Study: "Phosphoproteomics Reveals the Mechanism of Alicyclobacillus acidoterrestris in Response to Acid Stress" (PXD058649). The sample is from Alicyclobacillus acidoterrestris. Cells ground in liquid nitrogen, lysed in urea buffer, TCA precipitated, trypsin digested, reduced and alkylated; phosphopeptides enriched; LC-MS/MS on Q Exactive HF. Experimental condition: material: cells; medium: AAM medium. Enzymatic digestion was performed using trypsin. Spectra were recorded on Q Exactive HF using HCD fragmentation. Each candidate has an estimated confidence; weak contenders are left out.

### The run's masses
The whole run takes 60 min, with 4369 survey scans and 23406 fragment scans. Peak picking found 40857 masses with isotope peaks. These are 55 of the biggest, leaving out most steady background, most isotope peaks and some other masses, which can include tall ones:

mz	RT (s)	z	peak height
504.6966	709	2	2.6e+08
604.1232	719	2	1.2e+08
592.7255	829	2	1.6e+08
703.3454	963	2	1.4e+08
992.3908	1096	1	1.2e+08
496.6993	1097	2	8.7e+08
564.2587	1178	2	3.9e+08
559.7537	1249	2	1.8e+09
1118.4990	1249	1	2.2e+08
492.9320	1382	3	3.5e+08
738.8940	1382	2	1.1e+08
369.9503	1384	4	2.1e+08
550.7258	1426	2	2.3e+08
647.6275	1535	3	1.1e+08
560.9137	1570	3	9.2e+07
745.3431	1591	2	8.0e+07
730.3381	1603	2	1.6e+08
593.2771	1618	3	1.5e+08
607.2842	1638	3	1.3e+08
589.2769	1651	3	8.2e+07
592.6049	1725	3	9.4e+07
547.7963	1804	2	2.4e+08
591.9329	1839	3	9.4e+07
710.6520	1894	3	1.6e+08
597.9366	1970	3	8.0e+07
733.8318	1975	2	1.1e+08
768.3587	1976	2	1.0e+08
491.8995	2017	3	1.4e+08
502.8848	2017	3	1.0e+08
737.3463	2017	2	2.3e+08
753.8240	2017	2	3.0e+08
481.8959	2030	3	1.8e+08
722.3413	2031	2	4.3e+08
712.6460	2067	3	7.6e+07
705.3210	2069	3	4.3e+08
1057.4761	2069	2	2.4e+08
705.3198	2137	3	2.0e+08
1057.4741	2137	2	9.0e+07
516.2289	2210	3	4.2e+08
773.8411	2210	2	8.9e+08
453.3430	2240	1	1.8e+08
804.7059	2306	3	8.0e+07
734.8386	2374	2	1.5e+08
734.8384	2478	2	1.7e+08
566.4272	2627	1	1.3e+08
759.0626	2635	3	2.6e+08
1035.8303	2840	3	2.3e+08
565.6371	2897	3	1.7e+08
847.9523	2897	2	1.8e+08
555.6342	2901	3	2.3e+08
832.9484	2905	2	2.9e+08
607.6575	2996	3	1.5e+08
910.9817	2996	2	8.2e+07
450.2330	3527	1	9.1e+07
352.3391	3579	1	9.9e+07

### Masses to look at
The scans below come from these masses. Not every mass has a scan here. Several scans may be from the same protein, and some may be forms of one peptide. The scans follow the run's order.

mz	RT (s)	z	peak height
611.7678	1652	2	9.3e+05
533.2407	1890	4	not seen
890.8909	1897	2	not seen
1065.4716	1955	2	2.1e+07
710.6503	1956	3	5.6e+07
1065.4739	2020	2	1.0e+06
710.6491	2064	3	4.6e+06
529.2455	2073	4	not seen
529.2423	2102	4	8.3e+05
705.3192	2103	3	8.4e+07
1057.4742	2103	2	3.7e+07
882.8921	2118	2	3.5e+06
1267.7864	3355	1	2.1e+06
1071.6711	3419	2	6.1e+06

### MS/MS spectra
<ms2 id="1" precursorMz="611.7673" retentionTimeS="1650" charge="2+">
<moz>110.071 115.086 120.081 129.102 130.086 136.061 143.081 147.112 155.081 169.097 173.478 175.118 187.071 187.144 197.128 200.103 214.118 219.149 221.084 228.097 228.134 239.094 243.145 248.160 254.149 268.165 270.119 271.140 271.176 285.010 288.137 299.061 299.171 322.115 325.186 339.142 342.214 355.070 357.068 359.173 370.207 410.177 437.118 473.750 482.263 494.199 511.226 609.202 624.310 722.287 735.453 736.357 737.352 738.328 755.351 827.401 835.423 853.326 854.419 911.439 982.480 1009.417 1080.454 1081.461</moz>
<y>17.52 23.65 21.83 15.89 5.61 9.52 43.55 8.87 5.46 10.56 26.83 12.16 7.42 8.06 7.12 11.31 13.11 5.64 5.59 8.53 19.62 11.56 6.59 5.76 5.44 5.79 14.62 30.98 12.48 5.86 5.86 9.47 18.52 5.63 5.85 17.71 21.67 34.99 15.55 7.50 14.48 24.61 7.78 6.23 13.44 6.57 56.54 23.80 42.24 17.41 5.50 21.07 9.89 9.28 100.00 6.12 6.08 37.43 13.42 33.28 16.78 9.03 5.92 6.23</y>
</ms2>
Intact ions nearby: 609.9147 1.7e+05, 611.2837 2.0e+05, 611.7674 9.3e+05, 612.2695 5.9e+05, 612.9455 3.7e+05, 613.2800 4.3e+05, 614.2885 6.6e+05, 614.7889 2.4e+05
Fragment matches: {"755.351": "y7-H3PO4+", "511.226": "y5-H3PO4+", "143.081": "b2+", "624.310": "y6-H3PO4+", "853.326": "y7+", "911.439": "y9-H3PO4+", "271.140": "b4+", "410.177": "y4-H3PO4+", "609.202": "y5+", "115.086": "a2+", "342.214": "a5+", "228.134": "internal-AGV", "299.171": "internal-AAGV", "339.142": "y3-H3PO4+", "110.071": "immonium H", "722.287": "y6+", "982.480": "y10-H3PO4+", "270.119": "y2+", "370.207": "b5+", "854.419": "y8-H3PO4+", "214.118": "b3+", "200.103": "internal-AAG", "1009.417": "y9+", "437.118": "y3+", "359.173": "internal-AGVM", "243.145": "a4+", "1081.461": "y10+ M+1", "1080.454": "y10+", "288.137": "internal-GVM"}
ID: AAAGVMITAS[Phospho]HN
Chance of being right: 99%

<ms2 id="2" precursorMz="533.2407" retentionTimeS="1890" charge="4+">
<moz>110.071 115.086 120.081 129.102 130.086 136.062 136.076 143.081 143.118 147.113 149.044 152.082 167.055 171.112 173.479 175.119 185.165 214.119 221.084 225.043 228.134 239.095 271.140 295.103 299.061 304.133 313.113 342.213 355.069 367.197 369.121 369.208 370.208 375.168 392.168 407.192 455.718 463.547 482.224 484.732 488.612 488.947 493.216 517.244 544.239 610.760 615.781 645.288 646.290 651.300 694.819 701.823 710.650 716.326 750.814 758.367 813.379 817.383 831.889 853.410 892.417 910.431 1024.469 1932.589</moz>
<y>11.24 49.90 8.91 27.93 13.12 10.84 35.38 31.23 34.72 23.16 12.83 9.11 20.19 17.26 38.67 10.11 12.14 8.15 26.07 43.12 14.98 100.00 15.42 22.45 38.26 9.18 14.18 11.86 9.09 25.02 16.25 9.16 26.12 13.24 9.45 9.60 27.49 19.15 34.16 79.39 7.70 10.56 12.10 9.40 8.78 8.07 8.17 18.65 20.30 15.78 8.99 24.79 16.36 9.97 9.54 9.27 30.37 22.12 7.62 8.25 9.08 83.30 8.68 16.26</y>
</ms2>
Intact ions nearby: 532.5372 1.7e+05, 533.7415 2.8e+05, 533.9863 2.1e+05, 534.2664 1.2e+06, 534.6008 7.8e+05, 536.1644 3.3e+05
Against scan 1, this peptide measures about 907.41 Da heavier. The peaks in common include that scan's b2+, b3+, b4+ and b5+.
Fragment matches: {"910.431": "y8+", "115.086": "a2+", "136.076": "immonium Y", "482.224": "y4+", "143.081": "b2+", "813.379": "y7+", "129.102": "y1-H2O+", "455.718": "y8++", "370.208": "b5+", "367.197": "y3+", "701.823": "y13-H3PO4++", "147.113": "y1+", "295.103": "internal-IT[Phospho]", "645.288": "y5+", "710.650": "parent+++", "651.300": "y12-H2O++", "271.140": "b4+", "228.134": "internal-AGV", "375.168": "internal-AGVM[Oxidation]", "130.086": "y1-NH3+", "342.213": "a5+", "110.071": "immonium H", "716.326": "y6+", "407.192": "y7++", "750.814": "y13++", "517.244": "b6+", "758.367": "y14-H3PO4++", "304.133": "internal-GVM[Oxidation]", "544.239": "internal-PPAYN[Deamidated]", "1024.469": "y9+", "615.781": "y11-H2O++", "214.119": "b3+", "610.760": "b12++", "831.889": "y15-H3PO4++"}
ID: AAAGVM[Oxidation]IT[Phospho]ASHNPPAYN[Deamidated]GYK
Chance of being right: 85%

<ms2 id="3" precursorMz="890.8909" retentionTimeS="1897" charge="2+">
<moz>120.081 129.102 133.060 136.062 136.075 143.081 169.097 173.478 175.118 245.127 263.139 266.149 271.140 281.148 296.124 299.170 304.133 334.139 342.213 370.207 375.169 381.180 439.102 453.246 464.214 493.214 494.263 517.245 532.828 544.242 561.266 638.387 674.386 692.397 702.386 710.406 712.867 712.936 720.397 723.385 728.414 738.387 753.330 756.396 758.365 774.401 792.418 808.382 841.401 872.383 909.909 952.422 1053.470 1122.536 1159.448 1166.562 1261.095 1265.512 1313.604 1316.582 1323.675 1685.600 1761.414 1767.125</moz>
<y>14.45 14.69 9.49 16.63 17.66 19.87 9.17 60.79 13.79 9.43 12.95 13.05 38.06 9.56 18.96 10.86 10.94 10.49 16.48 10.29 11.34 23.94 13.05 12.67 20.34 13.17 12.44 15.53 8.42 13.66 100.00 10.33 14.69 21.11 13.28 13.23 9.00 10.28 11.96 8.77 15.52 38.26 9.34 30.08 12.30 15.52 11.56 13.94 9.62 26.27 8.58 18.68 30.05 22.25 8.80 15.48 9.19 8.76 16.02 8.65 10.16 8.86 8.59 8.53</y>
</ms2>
Compared with scan 2, this peptide measures about 349.17 Da lighter. Shared peaks include that scan's b2+, b4+, b5+ and b6+. Shifted by that mass: that scan's y4+ to 133.060 (y1+ here), y5+ to 296.124 (y2+ here), y7+ to 464.214 (y4+ here), y8+ to 561.266 (y5+ here).
Fragment matches: {"561.266": "y5+", "271.140": "b4+", "1053.470": "y10-H3PO4+", "1122.536": "b12-H3PO4+", "464.214": "y4+", "143.081": "b2+", "296.124": "y2+", "952.422": "y9-H3PO4+", "136.075": "immonium Y", "342.213": "a5+", "1313.604": "y12-H3PO4+", "517.245": "b6+", "1166.562": "y11-H3PO4+", "544.242": "y5-NH3+", "266.149": "internal-PPA", "453.246": "b6-CH4SO+", "375.169": "internal-AGVM[Oxidation]", "304.133": "internal-GVM[Oxidation]", "299.170": "internal-AAGV", "370.207": "b5+", "133.060": "y1+"}
ID: AAAGVM[Oxidation]ITAS[Phospho]HNPPAYN
Chance of being right: 90%
Other candidates: AAAGVM[Oxidation]IT[Phospho]ASHNPPAYN, 10%

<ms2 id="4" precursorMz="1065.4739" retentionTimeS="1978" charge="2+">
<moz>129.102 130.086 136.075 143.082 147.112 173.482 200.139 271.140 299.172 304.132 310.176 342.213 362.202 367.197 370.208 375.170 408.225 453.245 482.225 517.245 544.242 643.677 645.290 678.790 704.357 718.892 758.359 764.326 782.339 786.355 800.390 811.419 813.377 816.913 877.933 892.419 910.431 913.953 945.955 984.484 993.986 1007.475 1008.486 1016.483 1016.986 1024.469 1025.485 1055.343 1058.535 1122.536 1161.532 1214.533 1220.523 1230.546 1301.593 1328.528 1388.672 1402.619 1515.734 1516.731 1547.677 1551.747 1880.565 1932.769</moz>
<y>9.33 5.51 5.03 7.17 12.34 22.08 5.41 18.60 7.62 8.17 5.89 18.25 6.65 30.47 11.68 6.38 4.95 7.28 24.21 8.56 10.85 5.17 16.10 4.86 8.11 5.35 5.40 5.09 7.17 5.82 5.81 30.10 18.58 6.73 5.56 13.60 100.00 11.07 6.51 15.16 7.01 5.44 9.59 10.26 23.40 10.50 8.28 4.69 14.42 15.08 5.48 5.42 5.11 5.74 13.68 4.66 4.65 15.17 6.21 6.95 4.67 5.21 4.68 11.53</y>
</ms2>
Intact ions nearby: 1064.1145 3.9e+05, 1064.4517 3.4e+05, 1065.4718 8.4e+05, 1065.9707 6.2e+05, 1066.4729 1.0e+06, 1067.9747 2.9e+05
Same neutral mass as scan 2, in a different charge state. Shared peaks include that scan's b6+, y1+, y3+, y4+, y5+, y7+, y8+ and y9+.
Fragment matches: {"910.431": "y8+", "367.197": "y3+", "482.225": "y4+", "1016.986": "parent-H3PO4++ M+1", "271.140": "b4+", "813.377": "y7+", "342.213": "a5+", "645.290": "y5+", "1122.536": "b12-H3PO4+", "1301.593": "y12-H2O+", "147.112": "y1+", "370.208": "b5+", "544.242": "internal-PPAYN[Deamidated]", "1024.469": "y9+", "1016.483": "parent-H3PO4++", "1008.486": "b11-H3PO4+", "129.102": "y1-H2O+", "517.245": "b6+", "304.132": "internal-GVM[Oxidation]", "299.172": "internal-AAGV", "453.245": "b6-CH4SO+", "143.082": "b2+", "1516.731": "y14-H3PO4+ M+1", "375.170": "internal-AGVM[Oxidation]", "1515.734": "y14-H3PO4+", "310.176": "y2+", "1230.546": "y11-H2O+", "130.086": "y1-NH3+", "1161.532": "y10+", "758.359": "y14-H3PO4++", "1220.523": "b12+", "136.075": "immonium Y"}
ID: AAAGVM[Oxidation]IT[Phospho]ASHNPPAYN[Deamidated]GYK
Chance of being right: 90%

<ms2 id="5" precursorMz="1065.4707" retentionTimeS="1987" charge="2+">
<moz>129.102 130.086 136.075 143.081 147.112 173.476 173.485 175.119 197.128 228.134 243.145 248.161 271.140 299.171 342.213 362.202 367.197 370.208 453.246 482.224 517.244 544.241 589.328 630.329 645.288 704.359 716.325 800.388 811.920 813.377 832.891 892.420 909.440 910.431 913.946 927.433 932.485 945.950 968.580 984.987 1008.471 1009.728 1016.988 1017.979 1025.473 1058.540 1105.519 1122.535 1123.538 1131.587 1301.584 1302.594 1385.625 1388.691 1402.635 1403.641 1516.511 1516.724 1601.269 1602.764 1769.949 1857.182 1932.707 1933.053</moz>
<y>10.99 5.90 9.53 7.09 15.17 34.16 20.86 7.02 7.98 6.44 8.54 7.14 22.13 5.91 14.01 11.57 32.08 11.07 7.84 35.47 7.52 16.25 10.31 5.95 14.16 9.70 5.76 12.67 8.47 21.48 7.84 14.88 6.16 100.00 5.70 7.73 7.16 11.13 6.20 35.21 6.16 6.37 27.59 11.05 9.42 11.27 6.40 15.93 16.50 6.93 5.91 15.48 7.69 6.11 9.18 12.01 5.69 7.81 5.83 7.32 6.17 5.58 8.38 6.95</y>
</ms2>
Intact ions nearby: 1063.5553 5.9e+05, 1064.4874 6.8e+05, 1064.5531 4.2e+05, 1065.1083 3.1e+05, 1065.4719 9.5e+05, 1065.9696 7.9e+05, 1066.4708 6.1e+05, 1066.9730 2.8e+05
Fragment matches: {"367.197": "y3+", "271.140": "b4+", "1123.538": "b12-H3PO4+ M+1", "1122.535": "b12-H3PO4+", "147.112": "y1+", "892.420": "y8-NH3+", "342.213": "a5+", "370.208": "b5+", "129.102": "y1-H2O+", "136.075": "immonium Y", "243.145": "a4+", "453.246": "b6-CH4SO+", "832.891": "b17-H3PO4++", "517.244": "b6+", "143.081": "b2+", "909.440": "y8+", "630.329": "b7+", "130.086": "y1-NH3+"}
ID: AAAGVM[Oxidation]ITAS[Phospho]HNPPAYNGYK with an M+1 precursor
Chance of being right: 30%
Other candidates: AAAGVM[Oxidation]IT[Phospho]ASHNPPAYNGYK with an M+1 precursor, 25%; AAAGVM[Oxidation]ITASHNPPAY[Phospho]N[Deamidated]GYK, 20%

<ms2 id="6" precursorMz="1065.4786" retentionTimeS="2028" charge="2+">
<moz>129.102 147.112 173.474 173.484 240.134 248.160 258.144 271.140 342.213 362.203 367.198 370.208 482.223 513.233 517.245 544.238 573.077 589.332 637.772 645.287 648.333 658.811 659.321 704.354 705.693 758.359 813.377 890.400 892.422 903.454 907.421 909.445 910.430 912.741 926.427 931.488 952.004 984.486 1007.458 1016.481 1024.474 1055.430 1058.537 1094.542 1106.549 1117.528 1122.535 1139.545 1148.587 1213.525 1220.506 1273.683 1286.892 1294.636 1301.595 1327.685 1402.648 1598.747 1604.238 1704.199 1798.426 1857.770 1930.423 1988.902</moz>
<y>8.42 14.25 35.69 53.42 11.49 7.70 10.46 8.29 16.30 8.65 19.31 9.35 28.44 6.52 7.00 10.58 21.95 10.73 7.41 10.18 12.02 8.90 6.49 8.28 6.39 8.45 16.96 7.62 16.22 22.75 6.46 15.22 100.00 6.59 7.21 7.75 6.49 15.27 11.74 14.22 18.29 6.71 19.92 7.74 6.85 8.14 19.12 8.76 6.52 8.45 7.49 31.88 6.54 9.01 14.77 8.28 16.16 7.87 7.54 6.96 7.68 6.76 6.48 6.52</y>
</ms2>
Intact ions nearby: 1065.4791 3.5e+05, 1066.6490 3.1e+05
Same neutral mass as scan 2, in a different charge state, but 2 min later. Recurring here: that scan's b6+, y1+, y3+, y4+, y5+, y7+, y8+ and y9+.
Fragment matches: {"910.430": "y8+", "482.223": "y4+", "367.198": "y3+", "1122.535": "b12-H3PO4+", "1024.474": "y9+", "813.377": "y7+", "342.213": "a5+", "1402.648": "y13-H3PO4+", "1301.595": "y12-H2O+", "147.112": "y1+", "1016.481": "parent-H3PO4++", "544.238": "internal-PPAYN[Deamidated]", "645.287": "y5+", "370.208": "b5+", "758.359": "y14-H3PO4++", "129.102": "y1-H2O+", "271.140": "b4+", "1220.506": "b12+", "517.245": "b6+"}
ID: AAAGVM[Oxidation]IT[Phospho]ASHNPPAYN[Deamidated]GYK
Chance of being right: 90%

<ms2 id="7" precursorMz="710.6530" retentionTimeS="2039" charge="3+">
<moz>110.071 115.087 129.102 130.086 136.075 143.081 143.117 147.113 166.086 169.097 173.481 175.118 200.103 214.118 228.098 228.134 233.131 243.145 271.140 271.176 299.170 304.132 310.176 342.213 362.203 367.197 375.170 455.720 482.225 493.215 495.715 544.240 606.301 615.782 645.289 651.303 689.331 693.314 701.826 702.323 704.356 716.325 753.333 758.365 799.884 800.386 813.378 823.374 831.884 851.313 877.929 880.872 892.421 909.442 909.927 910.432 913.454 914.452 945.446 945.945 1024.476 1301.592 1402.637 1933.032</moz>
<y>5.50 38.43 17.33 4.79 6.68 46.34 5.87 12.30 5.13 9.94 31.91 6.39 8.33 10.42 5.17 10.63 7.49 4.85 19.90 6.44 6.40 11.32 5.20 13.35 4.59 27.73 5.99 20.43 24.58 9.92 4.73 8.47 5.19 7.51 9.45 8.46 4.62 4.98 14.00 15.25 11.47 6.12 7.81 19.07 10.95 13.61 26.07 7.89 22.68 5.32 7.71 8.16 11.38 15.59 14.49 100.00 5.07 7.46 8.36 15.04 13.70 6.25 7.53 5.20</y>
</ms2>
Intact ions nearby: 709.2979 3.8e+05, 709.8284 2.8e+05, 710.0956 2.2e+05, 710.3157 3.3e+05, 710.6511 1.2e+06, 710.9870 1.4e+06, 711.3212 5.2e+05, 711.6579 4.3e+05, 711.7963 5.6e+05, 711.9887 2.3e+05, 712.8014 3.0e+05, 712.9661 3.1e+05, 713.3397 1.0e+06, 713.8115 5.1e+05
Same neutral mass as scan 2, at another charge, but 2 min later. A modification may sit on another residue here, which would move the fragments between the two sites. Recurring here: scan 2's b2+, b3+, b4+, y1+, y3+ and y4+.
Fragment matches: {"143.081": "b2+", "115.087": "a2+", "367.197": "y3+", "482.225": "y4+", "271.140": "b4+", "129.102": "y1-H2O+", "147.113": "y1+", "304.132": "internal-GVM[Oxidation]", "228.134": "internal-AGV", "214.118": "b3+", "200.103": "internal-AAG", "880.872": "y15++", "136.075": "immonium Y", "299.170": "internal-AAGV", "375.170": "internal-AGVM[Oxidation]", "110.071": "immonium H", "310.176": "y2+", "243.145": "a4+", "130.086": "y1-NH3+"}
ID: AAAGVM[Oxidation]ITASHNPPAY[Phospho]N[Deamidated]GYK
Chance of being right: 65%
Other candidates: AAAGVM[Oxidation]ITAS[Phospho]HNPPAYNGYK with an M+1 precursor, 10%; AAAGVM[Oxidation]IT[Phospho]ASHNPPAYNGYK with an M+1 precursor, 10%

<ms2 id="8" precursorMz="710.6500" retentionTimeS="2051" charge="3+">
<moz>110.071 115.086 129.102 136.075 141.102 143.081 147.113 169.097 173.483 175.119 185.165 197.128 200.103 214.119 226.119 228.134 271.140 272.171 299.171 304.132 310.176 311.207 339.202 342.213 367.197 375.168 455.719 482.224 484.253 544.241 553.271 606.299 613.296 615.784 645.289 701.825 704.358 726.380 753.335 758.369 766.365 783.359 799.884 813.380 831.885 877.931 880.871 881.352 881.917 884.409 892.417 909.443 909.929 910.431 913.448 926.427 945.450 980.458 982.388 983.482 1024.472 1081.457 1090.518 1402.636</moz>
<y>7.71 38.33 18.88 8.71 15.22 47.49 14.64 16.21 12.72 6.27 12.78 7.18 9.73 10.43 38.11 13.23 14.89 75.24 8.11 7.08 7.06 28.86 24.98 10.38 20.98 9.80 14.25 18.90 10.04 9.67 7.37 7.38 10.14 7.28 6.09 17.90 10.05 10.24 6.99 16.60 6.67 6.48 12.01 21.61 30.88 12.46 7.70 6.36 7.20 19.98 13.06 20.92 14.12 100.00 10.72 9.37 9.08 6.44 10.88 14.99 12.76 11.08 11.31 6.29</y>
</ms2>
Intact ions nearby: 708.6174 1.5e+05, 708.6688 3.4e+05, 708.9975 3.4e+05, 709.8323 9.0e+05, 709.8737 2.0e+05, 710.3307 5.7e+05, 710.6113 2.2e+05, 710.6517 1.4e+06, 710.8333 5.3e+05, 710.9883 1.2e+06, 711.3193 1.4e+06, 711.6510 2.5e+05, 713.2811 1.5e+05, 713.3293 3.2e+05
The same neutral mass as scan 4, in a different charge state. A modification may sit on another residue here, which would move the fragments between the two sites. The peaks in common include that scan's y1+, y2+, y3+, y4+, y5+, y7+, y8+ and y9+.
Fragment matches: {"910.431": "y8+", "143.081": "b2+", "115.086": "a2+", "831.885": "y15-H3PO4++", "813.380": "y7+", "367.197": "y3+", "482.224": "y4+", "129.102": "y1-H2O+", "701.825": "y13-H3PO4++", "758.369": "y14-H3PO4++", "169.097": "internal-PA", "141.102": "internal-PA-CO", "271.140": "b4+", "147.113": "y1+", "455.719": "y8++", "909.929": "y17-H3PO4++", "228.134": "internal-AGV", "1024.472": "y9+", "214.119": "b3+", "375.168": "internal-AGVM[Oxidation]", "200.103": "internal-AAG", "544.241": "internal-PPAYN[Deamidated]", "945.450": "y18-H3PO4++", "136.075": "immonium Y", "299.171": "internal-AAGV", "110.071": "immonium H", "880.871": "y15++", "615.784": "y11-H3PO4++", "304.132": "internal-GVM[Oxidation]", "310.176": "y2+", "1402.636": "y13-H3PO4+", "645.289": "y5+"}
ID: AAAGVM[Oxidation]ITAS[Phospho]HNPPAYN[Deamidated]GYK
Chance of being right: 85%

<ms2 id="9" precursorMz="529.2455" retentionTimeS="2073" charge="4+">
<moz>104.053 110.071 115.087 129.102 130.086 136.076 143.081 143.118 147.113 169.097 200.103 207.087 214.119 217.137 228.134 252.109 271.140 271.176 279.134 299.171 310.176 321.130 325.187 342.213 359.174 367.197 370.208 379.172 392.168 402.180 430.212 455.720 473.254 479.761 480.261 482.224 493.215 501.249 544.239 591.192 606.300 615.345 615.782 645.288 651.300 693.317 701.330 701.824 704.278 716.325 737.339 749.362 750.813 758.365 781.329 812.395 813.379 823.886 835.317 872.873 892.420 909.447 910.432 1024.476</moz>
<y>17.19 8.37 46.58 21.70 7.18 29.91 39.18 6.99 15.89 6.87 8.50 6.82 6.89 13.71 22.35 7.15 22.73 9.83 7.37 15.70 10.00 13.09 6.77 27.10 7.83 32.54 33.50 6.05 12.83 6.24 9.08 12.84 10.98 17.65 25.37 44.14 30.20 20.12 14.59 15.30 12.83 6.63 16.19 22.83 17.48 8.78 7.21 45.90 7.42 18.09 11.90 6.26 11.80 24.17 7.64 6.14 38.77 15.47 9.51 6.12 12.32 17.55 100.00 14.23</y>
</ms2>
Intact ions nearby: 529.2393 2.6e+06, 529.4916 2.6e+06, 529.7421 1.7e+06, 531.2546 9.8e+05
Compared with scan 8, this peptide measures about 15.98 Da lighter. The peaks in common include that scan's y2+, y3+, y4+, y5+, y7+, y8+, y8++ and y9+. Moved by the same mass, divided by the ion's charge: scan 8's y15++ to 872.873.
Fragment matches: {"910.432": "y8+", "115.087": "a2+", "701.824": "y13-H3PO4++", "482.224": "y4+", "143.081": "b2+", "813.379": "y7+", "370.208": "b5+", "367.197": "y3+", "136.076": "immonium Y", "342.213": "a5+", "758.365": "y14-H3PO4++", "645.288": "y5+", "271.140": "b4+", "228.134": "internal-AGV", "129.102": "y1-H2O+", "501.249": "b6+", "716.325": "y6+", "104.053": "immonium M", "615.782": "y11-H2O++", "147.113": "y1+", "299.171": "internal-AAGV", "823.886": "y15-H3PO4++", "544.239": "internal-PPAYN[Deamidated]", "1024.476": "y9+", "455.720": "y8++", "750.813": "y13++", "473.254": "a6+", "310.176": "y2+", "200.103": "internal-AAG", "110.071": "immonium H", "359.174": "internal-AGVM", "130.086": "y1-NH3+", "252.109": "internal-HN", "214.119": "b3+", "169.097": "internal-PA", "872.873": "y15++"}
ID: AAAGVMIT[Phospho]ASHNPPAYN[Deamidated]GYK
Chance of being right: 90%

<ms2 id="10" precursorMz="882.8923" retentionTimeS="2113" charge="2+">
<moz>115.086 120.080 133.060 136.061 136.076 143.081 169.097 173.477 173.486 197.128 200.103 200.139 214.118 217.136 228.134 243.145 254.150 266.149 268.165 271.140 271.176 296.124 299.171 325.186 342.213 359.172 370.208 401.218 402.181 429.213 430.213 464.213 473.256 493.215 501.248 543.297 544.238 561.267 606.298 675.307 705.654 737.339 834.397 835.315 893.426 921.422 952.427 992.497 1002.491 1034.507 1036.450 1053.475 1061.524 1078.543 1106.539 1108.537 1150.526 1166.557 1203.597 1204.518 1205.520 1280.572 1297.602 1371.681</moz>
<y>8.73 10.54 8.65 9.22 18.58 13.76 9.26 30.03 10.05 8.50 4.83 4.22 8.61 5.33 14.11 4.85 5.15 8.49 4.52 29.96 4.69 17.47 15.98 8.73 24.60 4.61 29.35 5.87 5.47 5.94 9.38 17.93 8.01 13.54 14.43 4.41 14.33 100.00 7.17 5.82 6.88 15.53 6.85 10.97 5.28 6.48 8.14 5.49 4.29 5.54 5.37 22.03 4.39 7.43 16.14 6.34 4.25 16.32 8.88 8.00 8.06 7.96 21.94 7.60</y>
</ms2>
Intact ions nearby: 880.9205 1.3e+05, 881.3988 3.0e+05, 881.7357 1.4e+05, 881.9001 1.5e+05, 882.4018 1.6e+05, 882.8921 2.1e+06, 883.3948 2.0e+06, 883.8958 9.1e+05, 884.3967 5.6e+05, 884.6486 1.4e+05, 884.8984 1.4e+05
Compared with scan 3, the neutral mass is about 16.00 Da lighter. Shared peaks include scan 3's b2+, b4+, b5+, y1+, y2+, y4+ and y5+. Shifted by that mass: that scan's b6+ to 501.248.
Fragment matches: {"561.267": "y5+", "271.140": "b4+", "370.208": "b5+", "342.213": "a5+", "1053.475": "y10-H3PO4+", "1297.602": "y12-H3PO4+", "136.076": "immonium Y", "464.213": "y4+", "296.124": "y2+", "1166.557": "y11-H3PO4+", "1106.539": "b12-H3PO4+", "299.171": "internal-AAGV", "501.248": "b6+", "544.238": "y5-NH3+", "228.134": "internal-AGV", "143.081": "b2+", "169.097": "internal-PA", "1203.597": "b13-H3PO4+", "115.086": "a2+", "133.060": "y1+", "214.118": "b3+", "266.149": "internal-PPA", "952.427": "y9-H3PO4+", "1205.520": "b12+ M+1", "473.256": "a6+", "1204.518": "b12+", "1371.681": "b15-H3PO4+", "429.213": "internal-PPAY", "401.218": "internal-GVMI", "675.307": "y6+", "992.497": "b11-H3PO4+", "243.145": "a4+", "200.103": "internal-AAG", "359.172": "internal-AGVM"}
ID: AAAGVMITAS[Phospho]HNPPAYN
Chance of being right: 85%
Other candidates: AAAGVMIT[Phospho]ASHNPPAYN, 15%

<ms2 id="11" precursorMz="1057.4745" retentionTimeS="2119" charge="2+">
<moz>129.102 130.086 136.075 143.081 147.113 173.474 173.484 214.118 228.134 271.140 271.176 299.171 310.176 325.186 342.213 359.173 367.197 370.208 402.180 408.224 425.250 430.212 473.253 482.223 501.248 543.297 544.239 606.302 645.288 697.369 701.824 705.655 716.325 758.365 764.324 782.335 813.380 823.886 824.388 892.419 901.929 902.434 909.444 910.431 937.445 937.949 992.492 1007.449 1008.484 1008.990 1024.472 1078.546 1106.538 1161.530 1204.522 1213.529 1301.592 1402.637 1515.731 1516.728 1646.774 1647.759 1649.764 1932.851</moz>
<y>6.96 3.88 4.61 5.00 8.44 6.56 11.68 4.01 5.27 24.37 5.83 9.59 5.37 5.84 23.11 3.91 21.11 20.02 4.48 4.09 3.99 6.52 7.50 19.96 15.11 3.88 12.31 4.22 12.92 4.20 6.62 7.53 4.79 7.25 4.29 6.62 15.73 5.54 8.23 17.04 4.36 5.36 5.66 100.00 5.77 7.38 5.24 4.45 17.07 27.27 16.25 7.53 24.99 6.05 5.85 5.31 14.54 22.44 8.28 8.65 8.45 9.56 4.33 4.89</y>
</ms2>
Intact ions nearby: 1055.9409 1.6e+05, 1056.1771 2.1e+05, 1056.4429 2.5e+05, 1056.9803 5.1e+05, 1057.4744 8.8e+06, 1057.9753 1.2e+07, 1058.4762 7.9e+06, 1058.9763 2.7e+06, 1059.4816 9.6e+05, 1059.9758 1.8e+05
The same neutral mass as scan 9, at another charge. Recurring here: that scan's y2+, y3+, y4+, y5+, y6+, y7+, y8+ and y9+.
Fragment matches: {"910.431": "y8+", "1008.990": "parent-H3PO4++ M+1", "1106.538": "b12-H3PO4+", "271.140": "b4+", "342.213": "a5+", "1402.637": "y13-H3PO4+", "367.197": "y3+", "370.208": "b5+", "482.223": "y4+", "1008.484": "parent-H3PO4++", "1024.472": "y9+", "813.380": "y7+", "501.248": "b6+", "645.288": "y5+", "544.239": "internal-PPAYN[Deamidated]", "299.171": "internal-AAGV", "1516.728": "y14-H3PO4+ M+1", "1646.774": "y15-H3PO4+", "147.113": "y1+", "1515.731": "y14-H3PO4+", "824.388": "y15-H3PO4++ M+1", "473.253": "a6+", "937.949": "y18-H3PO4++ M+1", "758.365": "y14-H3PO4++", "129.102": "y1-H2O+", "701.824": "y13-H3PO4++", "1161.530": "y10+", "1204.522": "b12+", "937.445": "y18-H3PO4++", "823.886": "y15-H3PO4++", "310.176": "y2+", "902.434": "y17-H3PO4++ M+1", "228.134": "internal-AGV", "992.492": "b11-H3PO4+", "143.081": "b2+", "716.325": "y6+", "136.075": "immonium Y", "1007.449": "y9-NH3+", "901.929": "y17-H3PO4++", "1649.764": "b17-H3PO4+", "697.369": "b8-H3PO4+", "214.118": "b3+", "359.173": "internal-AGVM", "130.086": "y1-NH3+"}
ID: AAAGVMIT[Phospho]ASHNPPAYN[Deamidated]GYK
Chance of being right: 90%

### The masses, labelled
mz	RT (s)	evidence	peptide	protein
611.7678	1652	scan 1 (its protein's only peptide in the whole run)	AAAGVMITAS[Phospho]HN	phosphoglucomutase (alpha-D-glucose-1,6-bisphosphate-dependent) (T0BS99) (rests on one peptide)
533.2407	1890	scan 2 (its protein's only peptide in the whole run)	AAAGVM[Oxidation]IT[Phospho]ASHNPPAYN[Deamidated]GYK	phosphoglucomutase (alpha-D-glucose-1,6-bisphosphate-dependent) (T0BS99) (rests on one peptide)
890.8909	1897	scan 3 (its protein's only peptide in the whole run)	AAAGVM[Oxidation]ITAS[Phospho]HNPPAYN (site uncertain)	phosphoglucomutase (alpha-D-glucose-1,6-bisphosphate-dependent) (T0BS99) (rests on one peptide)
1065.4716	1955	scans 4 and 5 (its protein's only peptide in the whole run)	AAAGVM[Oxidation]IT[Phospho]ASHNPPAYN[Deamidated]GYK	phosphoglucomutase (alpha-D-glucose-1,6-bisphosphate-dependent) (T0BS99) (rests on one peptide)
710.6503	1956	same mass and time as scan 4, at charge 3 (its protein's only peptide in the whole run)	AAAGVM[Oxidation]IT[Phospho]ASHNPPAYN[Deamidated]GYK	phosphoglucomutase (alpha-D-glucose-1,6-bisphosphate-dependent) (T0BS99) (rests on one peptide)
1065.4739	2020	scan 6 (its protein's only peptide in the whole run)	AAAGVM[Oxidation]IT[Phospho]ASHNPPAYN[Deamidated]GYK	phosphoglucomutase (alpha-D-glucose-1,6-bisphosphate-dependent) (T0BS99) (rests on one peptide)
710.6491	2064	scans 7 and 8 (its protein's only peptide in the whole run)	AAAGVM[Oxidation]ITAS[Phospho]HNPPAYN[Deamidated]GYK	phosphoglucomutase (alpha-D-glucose-1,6-bisphosphate-dependent) (T0BS99) (rests on one peptide)
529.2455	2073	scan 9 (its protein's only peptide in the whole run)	AAAGVMIT[Phospho]ASHNPPAYN[Deamidated]GYK	phosphoglucomutase (alpha-D-glucose-1,6-bisphosphate-dependent) (T0BS99) (rests on one peptide)
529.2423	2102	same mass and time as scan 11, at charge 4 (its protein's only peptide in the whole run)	AAAGVMIT[Phospho]ASHNPPAYN[Deamidated]GYK	phosphoglucomutase (alpha-D-glucose-1,6-bisphosphate-dependent) (T0BS99) (rests on one peptide)
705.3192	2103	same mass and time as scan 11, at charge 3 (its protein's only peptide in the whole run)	AAAGVMIT[Phospho]ASHNPPAYN[Deamidated]GYK	phosphoglucomutase (alpha-D-glucose-1,6-bisphosphate-dependent) (T0BS99) (rests on one peptide)
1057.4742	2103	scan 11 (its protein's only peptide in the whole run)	AAAGVMIT[Phospho]ASHNPPAYN[Deamidated]GYK	phosphoglucomutase (alpha-D-glucose-1,6-bisphosphate-dependent) (T0BS99) (rests on one peptide)
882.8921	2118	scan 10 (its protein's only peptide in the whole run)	AAAGVMITAS[Phospho]HNPPAYN (site uncertain)	phosphoglucomutase (alpha-D-glucose-1,6-bisphosphate-dependent) (T0BS99) (rests on one peptide)
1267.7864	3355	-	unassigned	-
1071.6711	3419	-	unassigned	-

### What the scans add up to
- Scans 1, 2, 3, 4, 6, 7, 8, 9, 10 and 11: 3 peptides of phosphoglucomutase (alpha-D-glucose-1,6-bisphosphate-dependent) (K1I37_19615, T0BS99). These scans cover residues 141-160 of its 579 residues. Scan 5 may belong here too.